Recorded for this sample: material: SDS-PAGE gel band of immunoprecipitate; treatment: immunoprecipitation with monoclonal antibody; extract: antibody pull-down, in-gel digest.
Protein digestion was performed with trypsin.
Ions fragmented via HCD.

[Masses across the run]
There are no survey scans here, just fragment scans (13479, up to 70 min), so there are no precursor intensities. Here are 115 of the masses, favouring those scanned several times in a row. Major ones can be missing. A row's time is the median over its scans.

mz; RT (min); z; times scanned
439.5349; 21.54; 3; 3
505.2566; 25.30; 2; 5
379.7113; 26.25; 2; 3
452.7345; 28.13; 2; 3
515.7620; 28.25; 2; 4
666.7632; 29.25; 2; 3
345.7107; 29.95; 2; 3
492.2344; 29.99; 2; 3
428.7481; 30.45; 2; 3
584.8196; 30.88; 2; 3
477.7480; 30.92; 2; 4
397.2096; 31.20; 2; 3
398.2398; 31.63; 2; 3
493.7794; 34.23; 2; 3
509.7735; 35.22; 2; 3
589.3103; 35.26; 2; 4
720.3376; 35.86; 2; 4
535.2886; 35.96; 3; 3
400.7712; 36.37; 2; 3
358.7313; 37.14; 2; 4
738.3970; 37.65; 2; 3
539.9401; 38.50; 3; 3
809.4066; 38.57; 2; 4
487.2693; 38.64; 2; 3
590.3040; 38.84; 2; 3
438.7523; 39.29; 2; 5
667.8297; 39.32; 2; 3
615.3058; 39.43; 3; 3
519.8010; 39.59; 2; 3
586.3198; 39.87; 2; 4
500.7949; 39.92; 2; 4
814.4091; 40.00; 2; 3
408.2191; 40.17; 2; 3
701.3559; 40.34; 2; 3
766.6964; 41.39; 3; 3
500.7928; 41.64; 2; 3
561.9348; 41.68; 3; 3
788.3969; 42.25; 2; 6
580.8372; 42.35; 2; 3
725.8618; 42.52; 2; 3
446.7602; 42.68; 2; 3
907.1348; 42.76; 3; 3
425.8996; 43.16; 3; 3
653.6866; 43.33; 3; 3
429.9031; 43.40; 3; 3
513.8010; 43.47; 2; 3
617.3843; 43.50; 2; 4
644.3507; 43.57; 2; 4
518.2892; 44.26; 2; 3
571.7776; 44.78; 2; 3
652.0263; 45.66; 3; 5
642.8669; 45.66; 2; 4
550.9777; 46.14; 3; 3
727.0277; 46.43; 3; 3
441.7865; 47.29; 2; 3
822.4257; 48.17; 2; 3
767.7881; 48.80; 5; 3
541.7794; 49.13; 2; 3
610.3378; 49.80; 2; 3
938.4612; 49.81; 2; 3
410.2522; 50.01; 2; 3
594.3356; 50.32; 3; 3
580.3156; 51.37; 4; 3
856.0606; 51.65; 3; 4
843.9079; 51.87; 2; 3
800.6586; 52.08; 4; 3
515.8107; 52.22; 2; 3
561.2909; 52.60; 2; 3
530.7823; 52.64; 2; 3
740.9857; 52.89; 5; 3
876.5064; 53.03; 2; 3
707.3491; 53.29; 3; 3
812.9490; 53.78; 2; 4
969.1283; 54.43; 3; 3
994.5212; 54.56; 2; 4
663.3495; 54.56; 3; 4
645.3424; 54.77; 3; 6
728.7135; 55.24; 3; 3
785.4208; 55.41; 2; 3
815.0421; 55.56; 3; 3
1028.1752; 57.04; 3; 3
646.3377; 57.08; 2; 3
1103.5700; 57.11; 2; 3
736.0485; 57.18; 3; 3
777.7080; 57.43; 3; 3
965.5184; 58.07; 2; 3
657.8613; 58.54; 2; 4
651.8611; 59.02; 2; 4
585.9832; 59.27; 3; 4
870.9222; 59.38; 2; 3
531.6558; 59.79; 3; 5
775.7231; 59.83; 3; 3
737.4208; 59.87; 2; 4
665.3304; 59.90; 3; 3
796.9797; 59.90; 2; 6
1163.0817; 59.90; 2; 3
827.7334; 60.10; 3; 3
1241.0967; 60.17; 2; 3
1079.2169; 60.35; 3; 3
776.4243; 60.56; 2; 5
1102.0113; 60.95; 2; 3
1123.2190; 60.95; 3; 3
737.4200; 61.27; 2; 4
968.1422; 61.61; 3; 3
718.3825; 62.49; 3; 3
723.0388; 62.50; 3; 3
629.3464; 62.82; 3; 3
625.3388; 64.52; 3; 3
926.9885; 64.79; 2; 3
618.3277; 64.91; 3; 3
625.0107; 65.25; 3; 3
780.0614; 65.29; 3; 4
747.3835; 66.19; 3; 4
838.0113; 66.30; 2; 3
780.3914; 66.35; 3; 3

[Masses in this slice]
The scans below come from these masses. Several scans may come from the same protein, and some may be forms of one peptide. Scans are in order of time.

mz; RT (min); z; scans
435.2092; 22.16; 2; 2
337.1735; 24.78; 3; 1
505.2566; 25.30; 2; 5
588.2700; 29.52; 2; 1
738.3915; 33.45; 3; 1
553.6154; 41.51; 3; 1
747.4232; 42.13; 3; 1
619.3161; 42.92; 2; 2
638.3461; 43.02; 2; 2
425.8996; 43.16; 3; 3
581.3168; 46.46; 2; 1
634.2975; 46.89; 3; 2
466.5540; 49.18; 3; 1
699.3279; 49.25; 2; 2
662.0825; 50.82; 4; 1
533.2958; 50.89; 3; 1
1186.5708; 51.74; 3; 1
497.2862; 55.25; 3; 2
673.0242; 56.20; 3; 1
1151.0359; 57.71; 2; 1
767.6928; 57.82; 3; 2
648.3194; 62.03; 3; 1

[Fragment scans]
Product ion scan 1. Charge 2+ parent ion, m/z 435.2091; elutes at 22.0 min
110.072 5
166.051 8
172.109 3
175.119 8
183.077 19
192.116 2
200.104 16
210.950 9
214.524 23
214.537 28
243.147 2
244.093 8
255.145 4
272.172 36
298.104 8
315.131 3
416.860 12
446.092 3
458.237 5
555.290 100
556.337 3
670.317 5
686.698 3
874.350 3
Marked peaks: y1 (175.119), y2 (272.172), y4 (458.237), y5 (555.290), y6 (670.317), b2 (200.104), b3 (315.131), y2-NH3 (255.145), b2-NH3 (183.077), b3-NH3 (298.104), a2 (172.109), internal QD (244.093)
Rank 1: AQDPGEPR (confidence 99%)
Source protein: T-cell surface glycoprotein CD5 (CD5, P06127, Homo sapiens)

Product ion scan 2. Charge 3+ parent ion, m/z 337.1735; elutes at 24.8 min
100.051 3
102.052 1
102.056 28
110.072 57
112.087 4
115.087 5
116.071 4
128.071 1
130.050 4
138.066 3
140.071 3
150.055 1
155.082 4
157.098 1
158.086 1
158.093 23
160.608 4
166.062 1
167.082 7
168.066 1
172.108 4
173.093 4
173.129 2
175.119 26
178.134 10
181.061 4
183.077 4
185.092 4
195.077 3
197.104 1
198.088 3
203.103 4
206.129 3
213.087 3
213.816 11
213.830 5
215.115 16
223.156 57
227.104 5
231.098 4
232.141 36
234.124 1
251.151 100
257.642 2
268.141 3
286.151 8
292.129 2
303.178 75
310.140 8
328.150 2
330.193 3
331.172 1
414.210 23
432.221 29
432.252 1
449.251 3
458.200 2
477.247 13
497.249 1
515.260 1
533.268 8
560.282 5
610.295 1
Marked peaks: y1 (175.119), y2 (232.141), y3 (303.178), y4 (432.221), y5 (533.268), b2 (251.151), b4 (477.247), y1-NH3 (158.093), y2-NH3 (215.115), y3-NH3 (286.151), y4-H2O (414.210), y5-H2O (515.260), b3-H2O (330.193), b5-H2O (560.282), a2 (223.156), a4 (449.251), precursor-H2O^3 (331.172), internal ET-CO (203.103), internal ET-H2O (213.087), internal PE (227.104), internal ET (231.098), internal PET-H2O (310.140), internal PET (328.150), imm. E (102.056), imm. H (110.072), imm. R-NH3 (112.087)
Rank 1: HLPETEAGR (confidence 99%)
Source protein: T-cell surface glycoprotein CD5 (CD5, P06127, Homo sapiens)

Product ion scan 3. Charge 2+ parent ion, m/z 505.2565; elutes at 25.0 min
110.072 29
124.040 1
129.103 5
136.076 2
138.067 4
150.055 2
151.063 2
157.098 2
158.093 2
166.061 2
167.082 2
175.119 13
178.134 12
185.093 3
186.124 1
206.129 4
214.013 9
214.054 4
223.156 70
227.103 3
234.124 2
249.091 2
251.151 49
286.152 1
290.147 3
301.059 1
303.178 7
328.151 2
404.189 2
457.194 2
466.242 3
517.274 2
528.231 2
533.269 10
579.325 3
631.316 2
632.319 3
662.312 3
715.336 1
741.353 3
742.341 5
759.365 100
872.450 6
The same neutral mass as scan 2, at another charge and at about the same time. The peaks in common include that scan's b2, y1, y3 and y5.
Marked peaks: y1 (175.119), y3 (303.178), y5 (533.269), y6 (662.312), y7 (759.365), y8 (872.450), b2 (251.151), y1-NH3 (158.093), y3-NH3 (286.152), y7-H2O (741.353), y7-NH3 (742.341), a2 (223.156), internal PE (227.103), internal PET (328.151), internal PETE (457.194), internal PETEA (528.231), imm. H (110.072)
Rank 1: HLPETEAGR (confidence 99%)
Source protein: T-cell surface glycoprotein CD5 (CD5, P06127, Homo sapiens)

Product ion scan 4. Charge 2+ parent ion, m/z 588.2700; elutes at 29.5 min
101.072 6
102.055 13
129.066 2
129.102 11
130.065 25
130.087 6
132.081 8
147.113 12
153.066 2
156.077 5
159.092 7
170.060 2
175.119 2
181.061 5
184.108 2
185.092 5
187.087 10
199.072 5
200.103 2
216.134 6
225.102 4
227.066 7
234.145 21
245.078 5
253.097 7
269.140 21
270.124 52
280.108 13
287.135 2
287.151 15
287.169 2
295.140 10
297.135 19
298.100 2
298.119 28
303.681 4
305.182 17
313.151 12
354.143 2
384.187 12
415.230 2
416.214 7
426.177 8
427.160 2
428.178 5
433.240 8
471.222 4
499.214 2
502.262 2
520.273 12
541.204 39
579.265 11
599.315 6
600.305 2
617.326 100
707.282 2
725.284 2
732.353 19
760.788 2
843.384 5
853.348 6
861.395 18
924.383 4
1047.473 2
Marked peaks: y1 (147.113), y2 (234.145), y3 (305.182), y4 (433.240), y5 (520.273), y6 (617.326), y7 (732.353), y8 (861.395), y9 (1047.473), y1-H2O (129.102), y1-NH3 (130.087), y2-H2O (216.134), y3-H2O (287.169), y4-H2O (415.230), y4-NH3 (416.214), y5-H2O (502.262), y6-H2O (599.315), y8-H2O (843.384), b2-H2O (297.135), b2-NH3 (298.119), b3-H2O (426.177), b3-NH3 (427.160), b4-H2O (541.204), b6-H2O (725.284), b7-H2O (853.348), b8-H2O (924.383), a1 (101.072), a2 (287.151), precursor-H2O^2 (579.265), internal PS (185.092), internal QA (200.103), internal ED-H2O (227.066), internal ED (245.078), internal SQA (287.135), internal PSQ-H2O (295.140), internal PSQ (313.151), internal PSQA (384.187), internal DPSQ (428.178), internal PSQAS (471.222), imm. E (102.055), imm. W (159.092)
Rank 1: QWEDPSQASK (confidence 99%)
Source protein: T-cell surface glycoprotein CD5 (CD5, P06127, Homo sapiens)

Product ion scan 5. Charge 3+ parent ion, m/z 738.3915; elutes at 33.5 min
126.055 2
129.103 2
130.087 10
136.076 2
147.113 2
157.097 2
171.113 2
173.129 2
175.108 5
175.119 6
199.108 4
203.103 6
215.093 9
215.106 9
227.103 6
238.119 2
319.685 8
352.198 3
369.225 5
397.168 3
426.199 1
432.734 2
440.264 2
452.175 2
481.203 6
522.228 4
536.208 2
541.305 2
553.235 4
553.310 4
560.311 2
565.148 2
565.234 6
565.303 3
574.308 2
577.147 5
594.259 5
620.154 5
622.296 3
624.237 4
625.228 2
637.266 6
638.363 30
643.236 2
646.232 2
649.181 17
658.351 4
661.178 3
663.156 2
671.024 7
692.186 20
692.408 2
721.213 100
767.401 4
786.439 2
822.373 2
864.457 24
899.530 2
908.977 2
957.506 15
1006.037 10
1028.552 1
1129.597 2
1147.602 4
Marked peaks: y1 (175.119), y3 (369.225), y4 (440.264), y5 (541.305), y6 (638.363), y6^2 (319.685), y7 (767.401), y8 (864.457), y8^2 (432.734), y17^2 (908.977), y18^2 (957.506), y19^2 (1006.037), y19^3 (671.024), b2 (203.103), b11 (1147.602), b11^2 (574.308), y3-NH3 (352.198), b10-H2O (1028.552), b11-H2O (1129.597), b11-H2O^2 (565.303), a2 (175.108), internal PPTTR (553.310)
Rank 1: TTPPTTRPPPTTTPEPTAPPR (confidence 99%)
Source protein: T-cell surface glycoprotein CD5 (CD5, P06127, Homo sapiens)

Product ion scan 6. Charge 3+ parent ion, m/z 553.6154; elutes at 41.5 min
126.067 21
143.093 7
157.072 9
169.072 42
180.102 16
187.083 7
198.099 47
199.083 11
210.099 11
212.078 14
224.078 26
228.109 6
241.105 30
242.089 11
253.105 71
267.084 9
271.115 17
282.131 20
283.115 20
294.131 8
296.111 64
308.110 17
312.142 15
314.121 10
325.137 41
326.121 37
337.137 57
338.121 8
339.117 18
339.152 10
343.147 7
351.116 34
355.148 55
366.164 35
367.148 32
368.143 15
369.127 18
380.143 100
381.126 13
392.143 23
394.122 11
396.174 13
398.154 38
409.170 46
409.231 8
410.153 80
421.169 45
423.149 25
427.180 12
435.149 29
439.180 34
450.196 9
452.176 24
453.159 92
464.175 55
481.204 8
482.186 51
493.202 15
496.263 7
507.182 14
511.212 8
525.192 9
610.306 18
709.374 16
Marked peaks: y3 (409.231), y4 (496.263), y5 (610.306), y6 (709.374)
Rank 1: LM(ox)LQYDAVVNSPHR (confidence 90%)
Source protein: Solute carrier family 25 member 32 (SLC25A32, Q9H2D1, Homo sapiens)

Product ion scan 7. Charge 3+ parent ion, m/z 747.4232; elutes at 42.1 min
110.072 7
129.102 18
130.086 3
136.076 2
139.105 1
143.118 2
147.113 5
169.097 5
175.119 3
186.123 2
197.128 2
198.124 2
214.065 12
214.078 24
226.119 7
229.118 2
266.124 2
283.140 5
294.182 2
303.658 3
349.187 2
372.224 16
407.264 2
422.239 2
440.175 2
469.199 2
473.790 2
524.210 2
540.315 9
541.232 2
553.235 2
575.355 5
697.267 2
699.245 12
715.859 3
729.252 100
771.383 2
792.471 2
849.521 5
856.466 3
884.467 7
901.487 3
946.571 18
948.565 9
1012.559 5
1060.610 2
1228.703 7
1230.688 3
Marked peaks: y1 (147.113), y3 (372.224), y5 (540.315), y8 (849.521), y9 (946.571), y9^2 (473.790), y10 (1060.610), y12 (1228.703), b7 (771.383), b8 (884.467), b9 (1012.559), y1-H2O (129.102), y1-NH3 (130.086), b9-CH4SO (948.565), b12-CH4SO (1230.688), a8 (856.466), internal PAN (283.140), internal PPV (294.182), internal PPVL (407.264), internal PPVLPA (575.355)
Rank 1: M(ox)RPEIAGLKPANPPVLPAPQK (confidence 90%)
Source protein: Endoplasmic reticulum mannosyl-oligosaccharide 1,2-alpha-mannosidase (MAN1B1, Q9UKM7, Homo sapiens)

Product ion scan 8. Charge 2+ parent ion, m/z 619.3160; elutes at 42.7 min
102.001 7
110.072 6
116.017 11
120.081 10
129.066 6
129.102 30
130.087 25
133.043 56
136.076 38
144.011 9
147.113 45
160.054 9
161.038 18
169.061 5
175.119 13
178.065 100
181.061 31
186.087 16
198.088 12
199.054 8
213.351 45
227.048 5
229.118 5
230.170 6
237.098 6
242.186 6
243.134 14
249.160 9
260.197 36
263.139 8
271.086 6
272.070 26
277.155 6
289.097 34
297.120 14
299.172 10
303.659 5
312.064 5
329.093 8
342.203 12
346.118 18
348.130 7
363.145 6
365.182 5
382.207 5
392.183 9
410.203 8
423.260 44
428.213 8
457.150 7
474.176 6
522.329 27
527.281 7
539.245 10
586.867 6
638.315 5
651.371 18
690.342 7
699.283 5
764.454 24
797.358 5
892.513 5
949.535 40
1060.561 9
Marked peaks: y1 (147.113), y2 (260.197), y3 (423.260), y4 (522.329), y5 (651.371), y6 (764.454), y7 (892.513), y8 (949.535), b2 (289.097), b3 (346.118), b4 (474.176), y1-H2O (129.102), y1-NH3 (130.087), y2-H2O (242.186), y9-NH3 (1060.561), b2-H2O (271.086), b2-NH3 (272.070), b3-NH3 (329.093), b4-NH3 (457.150), b6-NH3 (699.283), b7-H2O (797.358), a1 (133.043), internal QG (186.087), internal EV (229.118), internal LE (243.134), internal YL-CO (249.160), internal VY (263.139), internal YL (277.155), internal GQL (299.172), internal LEV (342.203), internal EVY (392.183), internal GQLE (428.213), imm. Y (136.076)
Rank 1: C(cam)QGQLEVYLK (confidence 99%)
Source protein: T-cell surface glycoprotein CD5 (CD5, P06127, Homo sapiens)

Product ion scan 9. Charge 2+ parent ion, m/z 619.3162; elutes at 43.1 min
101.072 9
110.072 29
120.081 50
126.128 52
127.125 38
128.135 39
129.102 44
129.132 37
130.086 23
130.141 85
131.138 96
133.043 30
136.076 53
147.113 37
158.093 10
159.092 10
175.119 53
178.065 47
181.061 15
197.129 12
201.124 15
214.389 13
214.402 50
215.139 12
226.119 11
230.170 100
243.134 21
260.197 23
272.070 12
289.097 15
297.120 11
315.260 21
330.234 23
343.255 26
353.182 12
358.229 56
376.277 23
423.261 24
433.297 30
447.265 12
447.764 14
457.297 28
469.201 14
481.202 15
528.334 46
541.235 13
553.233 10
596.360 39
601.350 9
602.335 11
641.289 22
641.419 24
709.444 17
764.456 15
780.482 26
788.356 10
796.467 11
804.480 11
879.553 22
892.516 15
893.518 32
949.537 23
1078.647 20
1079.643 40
The same precursor as scan 8 and at about the same time. Shared peaks include scan 8's b2, y1, y2, y3, y6, y7 and y8.
Marked peaks: y1 (147.113), y2 (260.197), y3 (423.261), y6 (764.456), y7 (892.516), y8 (949.537), b2 (289.097), y1-H2O (129.102), y1-NH3 (130.086), b2-NH3 (272.070), a1 (133.043), imm. Q (101.072), imm. Y (136.076)
Rank 1: C(cam)QGQLEVYLK (confidence 99%)
Source protein: T-cell surface glycoprotein CD5 (CD5, P06127, Homo sapiens)

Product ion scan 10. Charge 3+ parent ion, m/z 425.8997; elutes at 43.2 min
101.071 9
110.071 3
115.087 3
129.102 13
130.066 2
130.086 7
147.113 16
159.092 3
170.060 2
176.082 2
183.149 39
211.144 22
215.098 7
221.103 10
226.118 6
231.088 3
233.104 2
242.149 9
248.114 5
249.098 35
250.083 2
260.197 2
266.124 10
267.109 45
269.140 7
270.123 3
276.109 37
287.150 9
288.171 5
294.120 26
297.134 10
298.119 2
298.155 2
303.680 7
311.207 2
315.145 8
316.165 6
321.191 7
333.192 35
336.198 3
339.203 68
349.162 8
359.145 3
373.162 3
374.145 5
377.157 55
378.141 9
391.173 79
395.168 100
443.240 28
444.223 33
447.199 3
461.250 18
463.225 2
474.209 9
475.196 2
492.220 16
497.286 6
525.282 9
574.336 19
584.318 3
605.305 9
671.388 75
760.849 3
Marked peaks: y1 (147.113), y2 (333.192), y3 (461.250), y4 (574.336), y5 (671.388), y5^2 (336.198), b2 (267.109), b3 (395.168), b4 (492.220), b5 (605.305), y1-H2O (129.102), y1-NH3 (130.086), y2-NH3 (316.165), y3-H2O (443.240), y3-NH3 (444.223), b2-H2O (249.098), b3-H2O (377.157), b3-NH3 (378.141), b4-H2O (474.209), b4-NH3 (475.196), internal PL-CO (183.149), internal PL (211.144), internal QP (226.118), internal IQ (242.149), internal HQ (266.124), internal QW-CO (287.150), internal QW (315.145), internal QPL (339.203), internal PIQW (525.282), imm. Q (101.071), imm. H (110.071), imm. W (159.092)
Rank 1: EHQPLPIQWK (confidence 99%)
Source protein: T-cell surface glycoprotein CD5 (CD5, P06127, Homo sapiens)

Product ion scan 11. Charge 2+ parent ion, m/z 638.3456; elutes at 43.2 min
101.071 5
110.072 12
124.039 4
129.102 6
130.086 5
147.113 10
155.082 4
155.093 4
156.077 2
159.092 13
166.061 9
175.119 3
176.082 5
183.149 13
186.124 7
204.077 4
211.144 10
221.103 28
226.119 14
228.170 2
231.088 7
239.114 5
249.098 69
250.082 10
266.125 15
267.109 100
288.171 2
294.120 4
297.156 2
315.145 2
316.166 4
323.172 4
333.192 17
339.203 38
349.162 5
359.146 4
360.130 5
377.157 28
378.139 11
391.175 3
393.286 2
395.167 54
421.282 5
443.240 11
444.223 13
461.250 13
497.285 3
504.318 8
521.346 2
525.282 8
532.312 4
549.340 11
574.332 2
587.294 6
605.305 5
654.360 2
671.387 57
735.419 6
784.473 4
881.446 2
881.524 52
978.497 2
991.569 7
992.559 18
The same neutral mass as scan 10, in a different charge state and at about the same time. The peaks in common include that scan's b2, b3, b5, y1, y2, y3, y4 and y5.
Marked peaks: y1 (147.113), y2 (333.192), y3 (461.250), y4 (574.332), y5 (671.387), y6 (784.473), y7 (881.524), b2 (267.109), b3 (395.167), b5 (605.305), y1-H2O (129.102), y1-NH3 (130.086), y2-NH3 (316.166), y3-H2O (443.240), y3-NH3 (444.223), y5-NH3 (654.360), y8-NH3 (992.559), b2-H2O (249.098), b3-H2O (377.157), b3-NH3 (378.139), b5-H2O (587.294), a2 (239.114), internal PL-CO (183.149), internal PL (211.144), internal QP (226.119), internal HQ (266.125), internal QW (315.145), internal QPL (339.203), internal PLPI (421.282), internal PIQW (525.282), internal PLPIQ (549.340), internal PLPIQW (735.419), imm. Q (101.071), imm. H (110.072), imm. W (159.092)
Rank 1: EHQPLPIQWK (confidence 99%)
Source protein: T-cell surface glycoprotein CD5 (CD5, P06127, Homo sapiens)

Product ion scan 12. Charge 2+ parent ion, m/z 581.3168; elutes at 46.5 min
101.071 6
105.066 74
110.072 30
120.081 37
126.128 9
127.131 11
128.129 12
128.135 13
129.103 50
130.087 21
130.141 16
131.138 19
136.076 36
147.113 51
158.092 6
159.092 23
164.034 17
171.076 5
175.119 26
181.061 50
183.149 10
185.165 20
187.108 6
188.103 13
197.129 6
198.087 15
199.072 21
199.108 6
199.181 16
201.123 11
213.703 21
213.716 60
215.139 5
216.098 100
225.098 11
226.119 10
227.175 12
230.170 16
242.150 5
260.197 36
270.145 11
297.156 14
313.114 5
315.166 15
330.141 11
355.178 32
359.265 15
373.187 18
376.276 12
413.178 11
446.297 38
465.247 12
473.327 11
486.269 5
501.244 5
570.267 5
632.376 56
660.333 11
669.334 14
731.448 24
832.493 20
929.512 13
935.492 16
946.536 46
Marked peaks: y1 (147.113), y2 (260.197), y3 (359.265), y4 (446.297), y5 (632.376), y6 (731.448), y7 (832.493), y8 (946.536), b2 (216.098), b3 (330.141), y1-H2O (129.103), y1-NH3 (130.087), y8-NH3 (929.512), b2-H2O (198.087), b2-NH3 (199.072), b3-NH3 (313.114), b4-H2O (413.178), a2 (188.103), internal NTV-H2O (297.156), internal NTV (315.166), internal VWS-H2O (355.178), internal VWS (373.187), internal WSVI (486.269), internal NTVW (501.244), imm. Q (101.071), imm. W (159.092)
Rank 1: SQNTVWSVIK (confidence 99%)
Source protein: Mitochondrial ornithine transporter 1 (SLC25A15, Q9Y619, Homo sapiens)

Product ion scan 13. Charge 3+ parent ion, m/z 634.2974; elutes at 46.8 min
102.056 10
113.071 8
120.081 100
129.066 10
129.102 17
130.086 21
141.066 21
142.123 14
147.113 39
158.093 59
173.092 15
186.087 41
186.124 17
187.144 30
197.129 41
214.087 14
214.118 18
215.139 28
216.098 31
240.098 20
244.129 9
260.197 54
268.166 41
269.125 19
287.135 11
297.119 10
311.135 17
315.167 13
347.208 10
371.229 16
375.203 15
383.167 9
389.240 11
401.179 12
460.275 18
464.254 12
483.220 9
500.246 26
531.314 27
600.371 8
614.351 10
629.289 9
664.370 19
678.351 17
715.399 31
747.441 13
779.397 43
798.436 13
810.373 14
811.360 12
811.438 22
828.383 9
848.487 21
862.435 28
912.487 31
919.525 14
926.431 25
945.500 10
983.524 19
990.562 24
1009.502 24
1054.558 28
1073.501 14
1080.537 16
Marked peaks: y1 (147.113), y2 (260.197), y3 (389.240), y4 (460.275), y5 (531.314), y6 (678.351), y7 (779.397), y8 (926.431), y9 (1073.501), b2 (186.087), b3 (287.135), b4 (401.179), b5 (500.246), b6 (629.289), b8 (828.383), y1-H2O (129.102), y1-NH3 (130.086), y3-H2O (371.229), y6-CH4SO (614.351), y7-CH4SO (715.399), y8-CH4SO (862.435), y10-CH4SO (1080.537), b3-H2O (269.125), b4-H2O (383.167), b5-NH3 (483.220), b8-H2O (810.373), b8-NH3 (811.360), a2 (158.093), internal AT (173.092), internal NV-CO (186.124), internal NV (214.118), internal TN (216.098), internal TNV (315.167), imm. E (102.056), imm. F (120.081)
Rank 1: NATNVEQAFM(ox)TM(ox)AAEIK (confidence 99%)
Source protein: Ras-related protein Rab-1B (RAB1B, Q9H0U4, Homo sapiens) (or a close relative)
Probable co-eluting peptide: LTAATFTVM(ox)GLK/2 at m/z 634.85, with b2 (215.139), y4 (464.254), y6 (664.370), y7 (811.438), y8 (912.487), y9 (983.524), b10 (1009.502), y10 (1054.558)

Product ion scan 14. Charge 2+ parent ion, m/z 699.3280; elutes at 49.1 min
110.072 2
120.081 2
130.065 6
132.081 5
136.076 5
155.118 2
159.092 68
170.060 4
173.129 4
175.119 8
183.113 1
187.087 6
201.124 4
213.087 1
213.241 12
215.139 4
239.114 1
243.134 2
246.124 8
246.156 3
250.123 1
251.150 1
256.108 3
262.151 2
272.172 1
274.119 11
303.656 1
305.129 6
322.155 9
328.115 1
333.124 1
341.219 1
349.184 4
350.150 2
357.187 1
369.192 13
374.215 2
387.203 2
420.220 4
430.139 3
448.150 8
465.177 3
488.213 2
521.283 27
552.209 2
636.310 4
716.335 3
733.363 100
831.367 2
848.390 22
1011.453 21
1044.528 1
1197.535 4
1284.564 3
Marked peaks: y1 (175.119), y2 (246.156), y3 (374.215), y4 (521.283), y5 (636.310), y6 (733.363), y7 (848.390), y8 (1011.453), y9 (1197.535), y10 (1284.564), b2 (201.124), b3 (387.203), y3-NH3 (357.187), y6-NH3 (716.335), y7-NH3 (831.367), b2-H2O (183.113), b3-H2O (369.192), a2 (173.129), internal DP (213.087), internal SW-CO (246.124), internal SW-H2O (256.108), internal SW (274.119), internal WY-CO (322.155), internal DPD (328.115), internal WY (350.150), internal WYD (465.177), internal PDFQ (488.213), internal SWYD (552.209), imm. F (120.081), imm. Y (136.076), imm. W (159.092)
Rank 1: LSWYDPDFQAR (confidence 99%)
Source protein: T-cell surface glycoprotein CD5 (CD5, P06127, Homo sapiens)

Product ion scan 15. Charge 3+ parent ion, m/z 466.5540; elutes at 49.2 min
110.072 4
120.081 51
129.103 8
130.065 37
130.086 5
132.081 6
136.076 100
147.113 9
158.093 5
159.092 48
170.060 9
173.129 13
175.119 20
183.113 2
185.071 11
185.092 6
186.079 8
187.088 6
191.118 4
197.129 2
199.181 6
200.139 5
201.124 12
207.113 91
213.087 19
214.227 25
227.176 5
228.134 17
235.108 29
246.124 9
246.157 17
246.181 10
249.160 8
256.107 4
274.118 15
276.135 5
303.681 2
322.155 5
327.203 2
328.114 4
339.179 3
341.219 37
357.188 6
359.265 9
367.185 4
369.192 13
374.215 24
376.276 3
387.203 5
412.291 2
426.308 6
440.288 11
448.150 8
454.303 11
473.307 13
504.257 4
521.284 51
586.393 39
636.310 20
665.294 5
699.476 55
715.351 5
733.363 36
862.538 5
The same neutral mass as scan 14, in a different charge state and at about the same time. Shared peaks include that scan's b2, b3, y1, y2, y3, y4, y5 and y6.
Marked peaks: y1 (175.119), y2 (246.157), y3 (374.215), y4 (521.284), y5 (636.310), y6 (733.363), y6^2 (367.185), b2 (201.124), b3 (387.203), b5 (665.294), y1-NH3 (158.093), y3-NH3 (357.188), y4-NH3 (504.257), y6-H2O (715.351), b2-H2O (183.113), b3-H2O (369.192), a2 (173.129), internal DP-CO (185.092), internal DP (213.087), internal SW-CO (246.124), internal SW-H2O (256.107), internal SW (274.118), internal FQ (276.135), internal DPD (328.114), imm. F (120.081), imm. Y (136.076), imm. W (159.092)
Rank 1: LSWYDPDFQAR (confidence 99%)
Source protein: T-cell surface glycoprotein CD5 (CD5, P06127, Homo sapiens)
Probable co-eluting peptide: AYILNLVK/2 at m/z 467.29, with y1 (147.113), b2 (235.108), y2 (246.181), y3 (359.265), y4 (473.307), y5 (586.393), y6 (699.476), y7 (862.538)

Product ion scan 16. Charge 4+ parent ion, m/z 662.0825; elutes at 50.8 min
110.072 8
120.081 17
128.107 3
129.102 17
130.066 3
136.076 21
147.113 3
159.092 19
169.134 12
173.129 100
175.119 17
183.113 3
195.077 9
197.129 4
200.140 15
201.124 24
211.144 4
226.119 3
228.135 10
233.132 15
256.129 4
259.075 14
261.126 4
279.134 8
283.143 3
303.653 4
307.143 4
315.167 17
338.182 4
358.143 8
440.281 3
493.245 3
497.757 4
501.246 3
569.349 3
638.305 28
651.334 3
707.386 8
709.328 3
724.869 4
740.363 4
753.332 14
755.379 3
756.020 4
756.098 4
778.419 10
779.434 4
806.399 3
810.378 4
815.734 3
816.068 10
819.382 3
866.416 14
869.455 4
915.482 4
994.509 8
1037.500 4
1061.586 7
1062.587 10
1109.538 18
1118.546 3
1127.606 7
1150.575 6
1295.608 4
Marked peaks: y1 (175.119), y2 (338.182), y3 (501.246), y4 (638.305), y5 (753.332), y6 (866.416), y7 (994.509), y7^2 (497.757), y8 (1109.538), y9 (1295.608), y11^2 (755.379), y19^3 (815.734), b2 (201.124), b3 (315.167), b2-H2O (183.113), a2 (173.129), internal IN-CO (200.140), internal LP (211.144), internal IN (228.135), internal PRPDNE (709.328), imm. H (110.072), imm. Y (136.076), imm. W (159.092)
Rank 1: SINLPRPDNETLWDKLDHYYR (confidence 99%)
Source protein: Phosphorylase b kinase regulatory subunit beta (PHKB, Q93100, Homo sapiens)

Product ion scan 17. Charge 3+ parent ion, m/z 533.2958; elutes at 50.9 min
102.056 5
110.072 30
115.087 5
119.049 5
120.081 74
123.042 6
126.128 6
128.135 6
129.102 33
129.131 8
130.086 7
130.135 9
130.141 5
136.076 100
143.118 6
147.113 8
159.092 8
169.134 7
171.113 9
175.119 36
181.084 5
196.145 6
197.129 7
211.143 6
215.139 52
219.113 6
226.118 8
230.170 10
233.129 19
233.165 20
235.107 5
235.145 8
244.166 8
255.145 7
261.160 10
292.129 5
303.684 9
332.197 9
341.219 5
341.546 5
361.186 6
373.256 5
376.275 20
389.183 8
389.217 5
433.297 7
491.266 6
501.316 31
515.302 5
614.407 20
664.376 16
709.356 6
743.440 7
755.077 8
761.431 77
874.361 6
Marked peaks: y1 (175.119), y3 (373.256), y4 (501.316), y5 (664.376), y6 (761.431), b2 (261.160), b3 (332.197), a2 (233.165), internal AV-CO (143.118), internal AV (171.113), internal FA (219.113), internal YQ (292.129), internal PYQ (389.183), internal FAVA (389.217), imm. F (120.081), imm. Y (136.076)
Rank 1: IFAVAATYPYQVVR (confidence 99%)
Source protein: Solute carrier family 25 member 32 (SLC25A32, Q9H2D1, Homo sapiens)

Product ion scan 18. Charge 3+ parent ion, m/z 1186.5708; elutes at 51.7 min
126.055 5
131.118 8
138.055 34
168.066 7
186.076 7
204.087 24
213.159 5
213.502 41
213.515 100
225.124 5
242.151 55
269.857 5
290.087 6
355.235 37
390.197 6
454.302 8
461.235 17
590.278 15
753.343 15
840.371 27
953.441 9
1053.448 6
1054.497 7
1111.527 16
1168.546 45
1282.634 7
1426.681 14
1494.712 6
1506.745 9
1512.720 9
Marked peaks: y3 (390.197), y4 (461.235), y5 (590.278), y6 (753.343), y7 (840.371), y9 (1054.497), y10 (1111.527), y11 (1168.546), y15 (1512.720), b2 (242.151), b3 (355.235), b4 (454.302), b15 (1506.745), y15-H2O (1494.712), b2-NH3 (225.124), internal LV (213.159)
Rank 1: LQLVAQSGGQHC(cam)AGVVEFYSGSLGGTISYEAQDK via the M+1 peak (confidence 90%)
Source protein: T-cell surface glycoprotein CD5 (CD5, P06127, Homo sapiens)

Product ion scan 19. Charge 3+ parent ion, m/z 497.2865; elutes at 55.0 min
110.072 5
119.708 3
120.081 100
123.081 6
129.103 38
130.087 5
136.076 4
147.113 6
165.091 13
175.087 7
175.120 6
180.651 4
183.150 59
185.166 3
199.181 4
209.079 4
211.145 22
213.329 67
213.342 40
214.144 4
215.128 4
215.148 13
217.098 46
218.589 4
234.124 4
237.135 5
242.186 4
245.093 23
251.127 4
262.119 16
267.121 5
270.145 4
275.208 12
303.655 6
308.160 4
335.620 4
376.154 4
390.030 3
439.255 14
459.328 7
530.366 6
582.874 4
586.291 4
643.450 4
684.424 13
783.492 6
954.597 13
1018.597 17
Marked peaks: y1 (147.113), y2 (275.208), y4 (459.328), y5 (530.366), y6 (643.450), y9 (1018.597), b2 (262.119), y1-H2O (129.103), y1-NH3 (130.087), y9-CH4SO (954.597), b2-NH3 (245.093), a2 (234.124), internal LDM(ox) (376.154), internal PILD (439.255), internal PILDM(ox) (586.291), imm. F (120.081)
Rank 1: FNPILDM(ox)LAALKK (confidence 99%)
Source protein: Phosphorylase b kinase regulatory subunit beta (PHKB, Q93100, Homo sapiens)

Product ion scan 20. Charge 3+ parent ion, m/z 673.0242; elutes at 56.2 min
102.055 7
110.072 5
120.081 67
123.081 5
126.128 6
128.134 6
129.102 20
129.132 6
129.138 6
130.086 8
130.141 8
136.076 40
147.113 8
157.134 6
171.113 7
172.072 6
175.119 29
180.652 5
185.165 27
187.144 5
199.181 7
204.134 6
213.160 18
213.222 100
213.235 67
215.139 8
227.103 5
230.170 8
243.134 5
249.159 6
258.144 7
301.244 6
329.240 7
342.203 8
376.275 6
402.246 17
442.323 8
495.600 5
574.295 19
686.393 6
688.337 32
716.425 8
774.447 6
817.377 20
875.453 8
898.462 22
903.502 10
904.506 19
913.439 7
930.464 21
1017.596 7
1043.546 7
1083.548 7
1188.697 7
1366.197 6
Marked peaks: y1 (175.119), y3 (402.246), y5 (574.295), y6 (688.337), y7 (817.377), y8 (930.464), y9 (1043.546), b2 (213.160), b3 (342.203), b8 (875.453), y8-NH3 (913.439), a2 (185.165), imm. E (102.055), imm. F (120.081)
Rank 1: IVEVFGTEVLLENGDINR (confidence 99%)
Source protein: Dephospho-CoA kinase domain-containing protein (DCAKD, Q8WVC6, Homo sapiens)

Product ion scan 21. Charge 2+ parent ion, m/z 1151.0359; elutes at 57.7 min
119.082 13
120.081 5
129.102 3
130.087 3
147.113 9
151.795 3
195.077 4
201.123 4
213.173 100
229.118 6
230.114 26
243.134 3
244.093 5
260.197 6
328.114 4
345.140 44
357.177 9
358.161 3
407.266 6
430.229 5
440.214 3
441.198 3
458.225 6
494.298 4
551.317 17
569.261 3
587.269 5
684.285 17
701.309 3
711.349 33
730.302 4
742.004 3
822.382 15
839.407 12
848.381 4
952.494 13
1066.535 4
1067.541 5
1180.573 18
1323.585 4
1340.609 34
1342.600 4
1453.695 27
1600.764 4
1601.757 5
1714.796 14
Marked peaks: y1 (147.113), y2 (260.197), y3 (407.266), y4 (494.298), y5 (551.317), y6 (711.349), y7 (839.407), y8 (952.494), y9 (1066.535), y10 (1180.573), y11 (1340.609), y12 (1453.695), y13 (1600.764), y14 (1714.796), b2 (230.114), b3 (345.140), b4 (458.225), b5 (587.269), b6 (701.309), b7 (848.381), y1-H2O (129.102), y1-NH3 (130.087), y7-NH3 (822.382), y11-NH3 (1323.585), b3-NH3 (328.114), b4-H2O (440.214), b4-NH3 (441.198), b5-H2O (569.261), b6-NH3 (684.285), a4 (430.229), internal DL-CO (201.123), internal DL (229.118), internal LE (243.134), internal QD (244.093), internal QDL (357.177), internal DLE (358.161), imm. F (120.081), y9+i (1067.541), y13+i (1601.757)
Rank 1: TQDLENFLC(cam)NNLQC(cam)GSFLK (confidence 99%)
Source protein: T-cell surface glycoprotein CD5 (CD5, P06127, Homo sapiens)

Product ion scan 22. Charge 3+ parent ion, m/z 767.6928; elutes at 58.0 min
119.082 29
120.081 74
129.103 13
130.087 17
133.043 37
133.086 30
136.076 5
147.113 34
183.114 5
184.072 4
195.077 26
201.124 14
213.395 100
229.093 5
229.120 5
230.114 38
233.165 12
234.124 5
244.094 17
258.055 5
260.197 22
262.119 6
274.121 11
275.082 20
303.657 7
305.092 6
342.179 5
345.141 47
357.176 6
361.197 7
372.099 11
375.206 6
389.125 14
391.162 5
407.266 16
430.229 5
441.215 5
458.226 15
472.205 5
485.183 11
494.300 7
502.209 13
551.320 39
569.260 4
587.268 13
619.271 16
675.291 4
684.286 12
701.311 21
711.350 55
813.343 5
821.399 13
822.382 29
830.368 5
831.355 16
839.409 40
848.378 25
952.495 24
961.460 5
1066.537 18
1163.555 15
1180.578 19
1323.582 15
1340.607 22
Same neutral mass as scan 21, in a different charge state and at about the same time. The peaks in common include that scan's y4, y5, y6, y7, y8, y9, y10 and y11.
Marked peaks: y1 (147.113), y2 (260.197), y3 (407.266), y4 (494.300), y5 (551.320), y6 (711.350), y7 (839.409), y8 (952.495), y9 (1066.537), y10 (1180.578), y11 (1340.607), b2 (230.114), b3 (345.141), b4 (458.226), b5 (587.268), b6 (701.311), b7 (848.378), b8 (961.460), y1-H2O (129.103), y1-NH3 (130.087), y7-H2O (821.399), y7-NH3 (822.382), y10-NH3 (1163.555), y11-NH3 (1323.582), b5-H2O (569.260), b6-NH3 (684.286), b7-H2O (830.368), b7-NH3 (831.355), a4 (430.229), internal DL-CO (201.124), internal NN (229.093), internal DL (229.120), internal NF-CO (234.124), internal QD (244.094), internal NF (262.119), internal LC(cam) (274.121), internal C(cam)N (275.082), internal C(cam)GS (305.092), internal NNL (342.179), internal QDL (357.176), internal NFL (375.206), internal C(cam)NN (389.125), internal ENF (391.162), internal DLEN (472.205), internal LC(cam)NN (502.209), imm. F (120.081), imm. C(cam) (133.043)
Rank 1: TQDLENFLC(cam)NNLQC(cam)GSFLK (confidence 99%)
Source protein: T-cell surface glycoprotein CD5 (CD5, P06127, Homo sapiens)

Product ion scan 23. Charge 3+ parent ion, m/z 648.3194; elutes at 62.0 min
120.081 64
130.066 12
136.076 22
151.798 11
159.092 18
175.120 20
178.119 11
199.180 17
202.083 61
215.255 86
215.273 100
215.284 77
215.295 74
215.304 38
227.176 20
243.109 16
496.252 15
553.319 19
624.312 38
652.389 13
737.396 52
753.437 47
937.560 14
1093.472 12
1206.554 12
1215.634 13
Marked peaks: y1 (175.120), y4 (496.252), y5 (624.312), y6 (737.396), b8 (1093.472), b9 (1206.554), imm. F (120.081), imm. Y (136.076), imm. W (159.092)
Rank 1: KYQDWGWEILQSFSR (confidence 90%)
Source protein: Endoplasmic reticulum mannosyl-oligosaccharide 1,2-alpha-mannosidase (MAN1B1, Q9UKM7, Homo sapiens)

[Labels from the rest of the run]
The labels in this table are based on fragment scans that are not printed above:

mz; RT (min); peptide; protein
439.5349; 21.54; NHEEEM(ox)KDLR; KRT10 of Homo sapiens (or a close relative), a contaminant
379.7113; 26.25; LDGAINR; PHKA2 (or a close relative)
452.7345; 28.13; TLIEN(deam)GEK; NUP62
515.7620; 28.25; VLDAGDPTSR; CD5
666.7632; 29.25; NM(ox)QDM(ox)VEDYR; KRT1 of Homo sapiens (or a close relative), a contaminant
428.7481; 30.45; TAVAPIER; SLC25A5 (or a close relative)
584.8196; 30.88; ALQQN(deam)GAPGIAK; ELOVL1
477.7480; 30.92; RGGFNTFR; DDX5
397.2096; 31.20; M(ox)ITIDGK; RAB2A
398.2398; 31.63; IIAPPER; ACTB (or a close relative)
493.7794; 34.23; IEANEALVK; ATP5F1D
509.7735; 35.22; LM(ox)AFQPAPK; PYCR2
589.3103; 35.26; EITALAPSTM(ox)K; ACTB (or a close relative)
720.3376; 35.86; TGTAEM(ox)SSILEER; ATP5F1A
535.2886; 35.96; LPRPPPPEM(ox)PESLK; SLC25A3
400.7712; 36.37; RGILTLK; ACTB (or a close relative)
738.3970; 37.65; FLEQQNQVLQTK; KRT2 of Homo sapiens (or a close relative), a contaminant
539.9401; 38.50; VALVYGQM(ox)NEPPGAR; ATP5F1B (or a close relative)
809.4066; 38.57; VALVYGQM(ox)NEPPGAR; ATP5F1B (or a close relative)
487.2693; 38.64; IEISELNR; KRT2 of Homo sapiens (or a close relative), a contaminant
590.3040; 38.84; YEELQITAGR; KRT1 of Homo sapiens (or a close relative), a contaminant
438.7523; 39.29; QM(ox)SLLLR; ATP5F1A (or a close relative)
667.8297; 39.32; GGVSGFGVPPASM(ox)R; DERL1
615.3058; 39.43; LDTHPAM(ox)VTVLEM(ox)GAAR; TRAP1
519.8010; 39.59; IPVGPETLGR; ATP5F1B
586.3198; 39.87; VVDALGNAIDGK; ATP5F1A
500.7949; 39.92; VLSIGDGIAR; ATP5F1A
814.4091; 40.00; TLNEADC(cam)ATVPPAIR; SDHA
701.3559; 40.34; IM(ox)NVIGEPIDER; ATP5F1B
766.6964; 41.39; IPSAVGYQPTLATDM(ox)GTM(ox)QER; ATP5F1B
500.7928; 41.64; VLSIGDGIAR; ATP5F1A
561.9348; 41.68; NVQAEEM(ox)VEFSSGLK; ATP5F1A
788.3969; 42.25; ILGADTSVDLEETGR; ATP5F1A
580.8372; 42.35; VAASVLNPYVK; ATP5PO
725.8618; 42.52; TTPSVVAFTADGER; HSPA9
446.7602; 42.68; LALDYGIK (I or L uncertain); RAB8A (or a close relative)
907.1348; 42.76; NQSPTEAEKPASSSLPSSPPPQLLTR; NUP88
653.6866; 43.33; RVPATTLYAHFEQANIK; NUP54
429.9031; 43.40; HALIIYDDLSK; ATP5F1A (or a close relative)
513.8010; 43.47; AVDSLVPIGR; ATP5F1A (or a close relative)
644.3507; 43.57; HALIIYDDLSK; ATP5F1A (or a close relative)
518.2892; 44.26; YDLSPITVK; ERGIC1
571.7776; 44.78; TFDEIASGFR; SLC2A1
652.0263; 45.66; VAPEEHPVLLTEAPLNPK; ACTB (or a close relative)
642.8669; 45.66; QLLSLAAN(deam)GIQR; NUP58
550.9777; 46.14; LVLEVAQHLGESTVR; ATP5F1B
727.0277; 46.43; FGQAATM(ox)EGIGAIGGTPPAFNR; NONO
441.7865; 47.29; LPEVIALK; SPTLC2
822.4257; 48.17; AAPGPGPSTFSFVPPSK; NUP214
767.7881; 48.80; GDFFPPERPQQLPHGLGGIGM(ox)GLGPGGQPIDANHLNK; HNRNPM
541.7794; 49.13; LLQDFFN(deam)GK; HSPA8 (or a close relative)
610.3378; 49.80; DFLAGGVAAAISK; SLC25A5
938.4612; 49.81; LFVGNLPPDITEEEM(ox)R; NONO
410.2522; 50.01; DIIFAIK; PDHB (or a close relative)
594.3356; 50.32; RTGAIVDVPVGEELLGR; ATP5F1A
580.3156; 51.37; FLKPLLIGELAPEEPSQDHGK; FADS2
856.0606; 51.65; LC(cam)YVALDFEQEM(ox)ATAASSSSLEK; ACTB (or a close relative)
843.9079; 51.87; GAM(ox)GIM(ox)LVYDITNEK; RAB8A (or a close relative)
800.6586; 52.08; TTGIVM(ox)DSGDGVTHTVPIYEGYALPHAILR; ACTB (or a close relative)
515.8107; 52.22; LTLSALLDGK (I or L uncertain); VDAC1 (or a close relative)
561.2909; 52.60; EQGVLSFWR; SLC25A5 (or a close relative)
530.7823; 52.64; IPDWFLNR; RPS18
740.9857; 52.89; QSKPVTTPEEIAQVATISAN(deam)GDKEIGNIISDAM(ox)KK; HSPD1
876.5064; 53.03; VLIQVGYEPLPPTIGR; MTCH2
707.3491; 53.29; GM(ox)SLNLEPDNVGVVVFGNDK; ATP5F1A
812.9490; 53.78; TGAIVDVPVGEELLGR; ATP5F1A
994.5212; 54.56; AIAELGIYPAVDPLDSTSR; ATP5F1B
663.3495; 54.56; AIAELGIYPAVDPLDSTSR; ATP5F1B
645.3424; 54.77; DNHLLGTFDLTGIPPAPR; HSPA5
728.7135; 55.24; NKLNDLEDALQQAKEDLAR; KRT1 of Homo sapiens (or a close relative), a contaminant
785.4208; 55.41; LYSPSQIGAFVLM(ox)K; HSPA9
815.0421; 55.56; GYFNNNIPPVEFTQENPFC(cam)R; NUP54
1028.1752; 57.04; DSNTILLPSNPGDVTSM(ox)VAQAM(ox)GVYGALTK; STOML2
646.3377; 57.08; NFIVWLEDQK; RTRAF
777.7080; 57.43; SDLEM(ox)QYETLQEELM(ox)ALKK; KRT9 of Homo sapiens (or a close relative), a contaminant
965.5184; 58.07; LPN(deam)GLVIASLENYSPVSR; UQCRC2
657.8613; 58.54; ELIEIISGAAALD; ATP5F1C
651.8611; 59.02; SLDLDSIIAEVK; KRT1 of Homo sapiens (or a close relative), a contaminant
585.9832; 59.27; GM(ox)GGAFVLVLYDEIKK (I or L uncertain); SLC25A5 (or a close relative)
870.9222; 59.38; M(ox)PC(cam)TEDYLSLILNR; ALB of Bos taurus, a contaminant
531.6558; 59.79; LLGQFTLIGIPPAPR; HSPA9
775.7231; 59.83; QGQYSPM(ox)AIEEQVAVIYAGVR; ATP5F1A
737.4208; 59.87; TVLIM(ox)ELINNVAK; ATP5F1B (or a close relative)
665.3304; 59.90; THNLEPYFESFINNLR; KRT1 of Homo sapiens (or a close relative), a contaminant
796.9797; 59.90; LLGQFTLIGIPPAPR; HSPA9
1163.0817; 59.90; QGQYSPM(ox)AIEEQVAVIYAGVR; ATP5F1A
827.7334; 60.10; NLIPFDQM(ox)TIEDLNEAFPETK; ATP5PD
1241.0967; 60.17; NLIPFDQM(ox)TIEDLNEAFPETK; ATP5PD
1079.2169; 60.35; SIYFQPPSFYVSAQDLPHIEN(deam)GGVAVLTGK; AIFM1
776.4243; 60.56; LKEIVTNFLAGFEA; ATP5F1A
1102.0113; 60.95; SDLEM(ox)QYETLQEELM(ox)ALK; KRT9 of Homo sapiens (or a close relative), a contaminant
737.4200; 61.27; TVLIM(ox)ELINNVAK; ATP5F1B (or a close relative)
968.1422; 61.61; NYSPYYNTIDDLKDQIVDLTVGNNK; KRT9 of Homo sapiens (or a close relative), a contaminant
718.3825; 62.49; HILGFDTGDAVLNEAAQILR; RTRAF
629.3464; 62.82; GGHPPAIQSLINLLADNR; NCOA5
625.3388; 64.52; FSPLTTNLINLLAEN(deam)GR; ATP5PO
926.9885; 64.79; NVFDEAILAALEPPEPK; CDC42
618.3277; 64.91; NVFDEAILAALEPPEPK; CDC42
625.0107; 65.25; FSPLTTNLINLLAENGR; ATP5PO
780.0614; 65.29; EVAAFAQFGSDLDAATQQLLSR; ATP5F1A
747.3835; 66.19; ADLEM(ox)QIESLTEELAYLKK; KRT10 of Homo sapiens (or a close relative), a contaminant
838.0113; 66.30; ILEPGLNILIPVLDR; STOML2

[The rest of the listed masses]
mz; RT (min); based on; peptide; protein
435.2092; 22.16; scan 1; AQDPGEPR; CD5
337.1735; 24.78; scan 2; HLPETEAGR; CD5
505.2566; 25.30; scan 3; HLPETEAGR; CD5
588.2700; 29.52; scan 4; QWEDPSQASK; CD5
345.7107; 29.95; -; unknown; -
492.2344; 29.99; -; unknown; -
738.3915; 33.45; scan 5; TTPPTTRPPPTTTPEPTAPPR; CD5
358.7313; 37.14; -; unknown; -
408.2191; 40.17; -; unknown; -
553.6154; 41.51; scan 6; LM(ox)LQYDAVVNSPHR; SLC25A32
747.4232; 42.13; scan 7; M(ox)RPEIAGLKPANPPVLPAPQK; MAN1B1
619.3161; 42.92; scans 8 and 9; C(cam)QGQLEVYLK; CD5
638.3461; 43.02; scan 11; EHQPLPIQWK; CD5
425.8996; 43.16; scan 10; EHQPLPIQWK; CD5
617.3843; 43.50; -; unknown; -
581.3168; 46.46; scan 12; SQNTVWSVIK; SLC25A15
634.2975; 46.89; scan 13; NATNVEQAFM(ox)TM(ox)AAEIK; RAB1B (or a close relative)
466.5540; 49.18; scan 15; LSWYDPDFQAR; CD5
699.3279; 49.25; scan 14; LSWYDPDFQAR; CD5
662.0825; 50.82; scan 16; SINLPRPDNETLWDKLDHYYR; PHKB
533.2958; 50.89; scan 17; IFAVAATYPYQVVR; SLC25A32
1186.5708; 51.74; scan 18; LQLVAQSGGQHC(cam)AGVVEFYSGSLGGTISYEAQDK via the M+1 peak; CD5
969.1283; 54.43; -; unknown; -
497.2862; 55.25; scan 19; FNPILDM(ox)LAALKK; PHKB
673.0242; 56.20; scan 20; IVEVFGTEVLLENGDINR; DCAKD
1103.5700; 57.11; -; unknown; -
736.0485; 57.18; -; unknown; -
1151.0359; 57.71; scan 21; TQDLENFLC(cam)NNLQC(cam)GSFLK; CD5
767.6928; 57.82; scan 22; TQDLENFLC(cam)NNLQC(cam)GSFLK; CD5
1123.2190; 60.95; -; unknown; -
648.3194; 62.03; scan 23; KYQDWGWEILQSFSR; MAN1B1
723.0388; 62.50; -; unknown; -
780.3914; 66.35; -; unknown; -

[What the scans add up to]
- Scans 1, 2, 3, 4, 5, 8, 9, 10, 11, 14, 15, 18, 21 and 22: 9 peptides of T-cell surface glycoprotein CD5 (CD5, P06127, Homo sapiens). These scans cover residues 26-36, 44-53, 70-79 and 138-238 of its 495 residues.
- Scans 6 and 17: 2 peptides of Solute carrier family 25 member 32 (SLC25A32, Q9H2D1, Homo sapiens). These scans cover residues 148-161 and 236-249 of its 315 residues.
- Scans 7 and 23: 2 peptides of Endoplasmic reticulum mannosyl-oligosaccharide 1,2-alpha-mannosidase (MAN1B1, Q9UKM7, Homo sapiens). These scans cover residues 121-141 and 615-629 of its 699 residues.
- Scans 16 and 19: 2 peptides of Phosphorylase b kinase regulatory subunit beta (PHKB, Q93100, Homo sapiens). These scans cover residues 34-54 and 631-643 of its 1093 residues.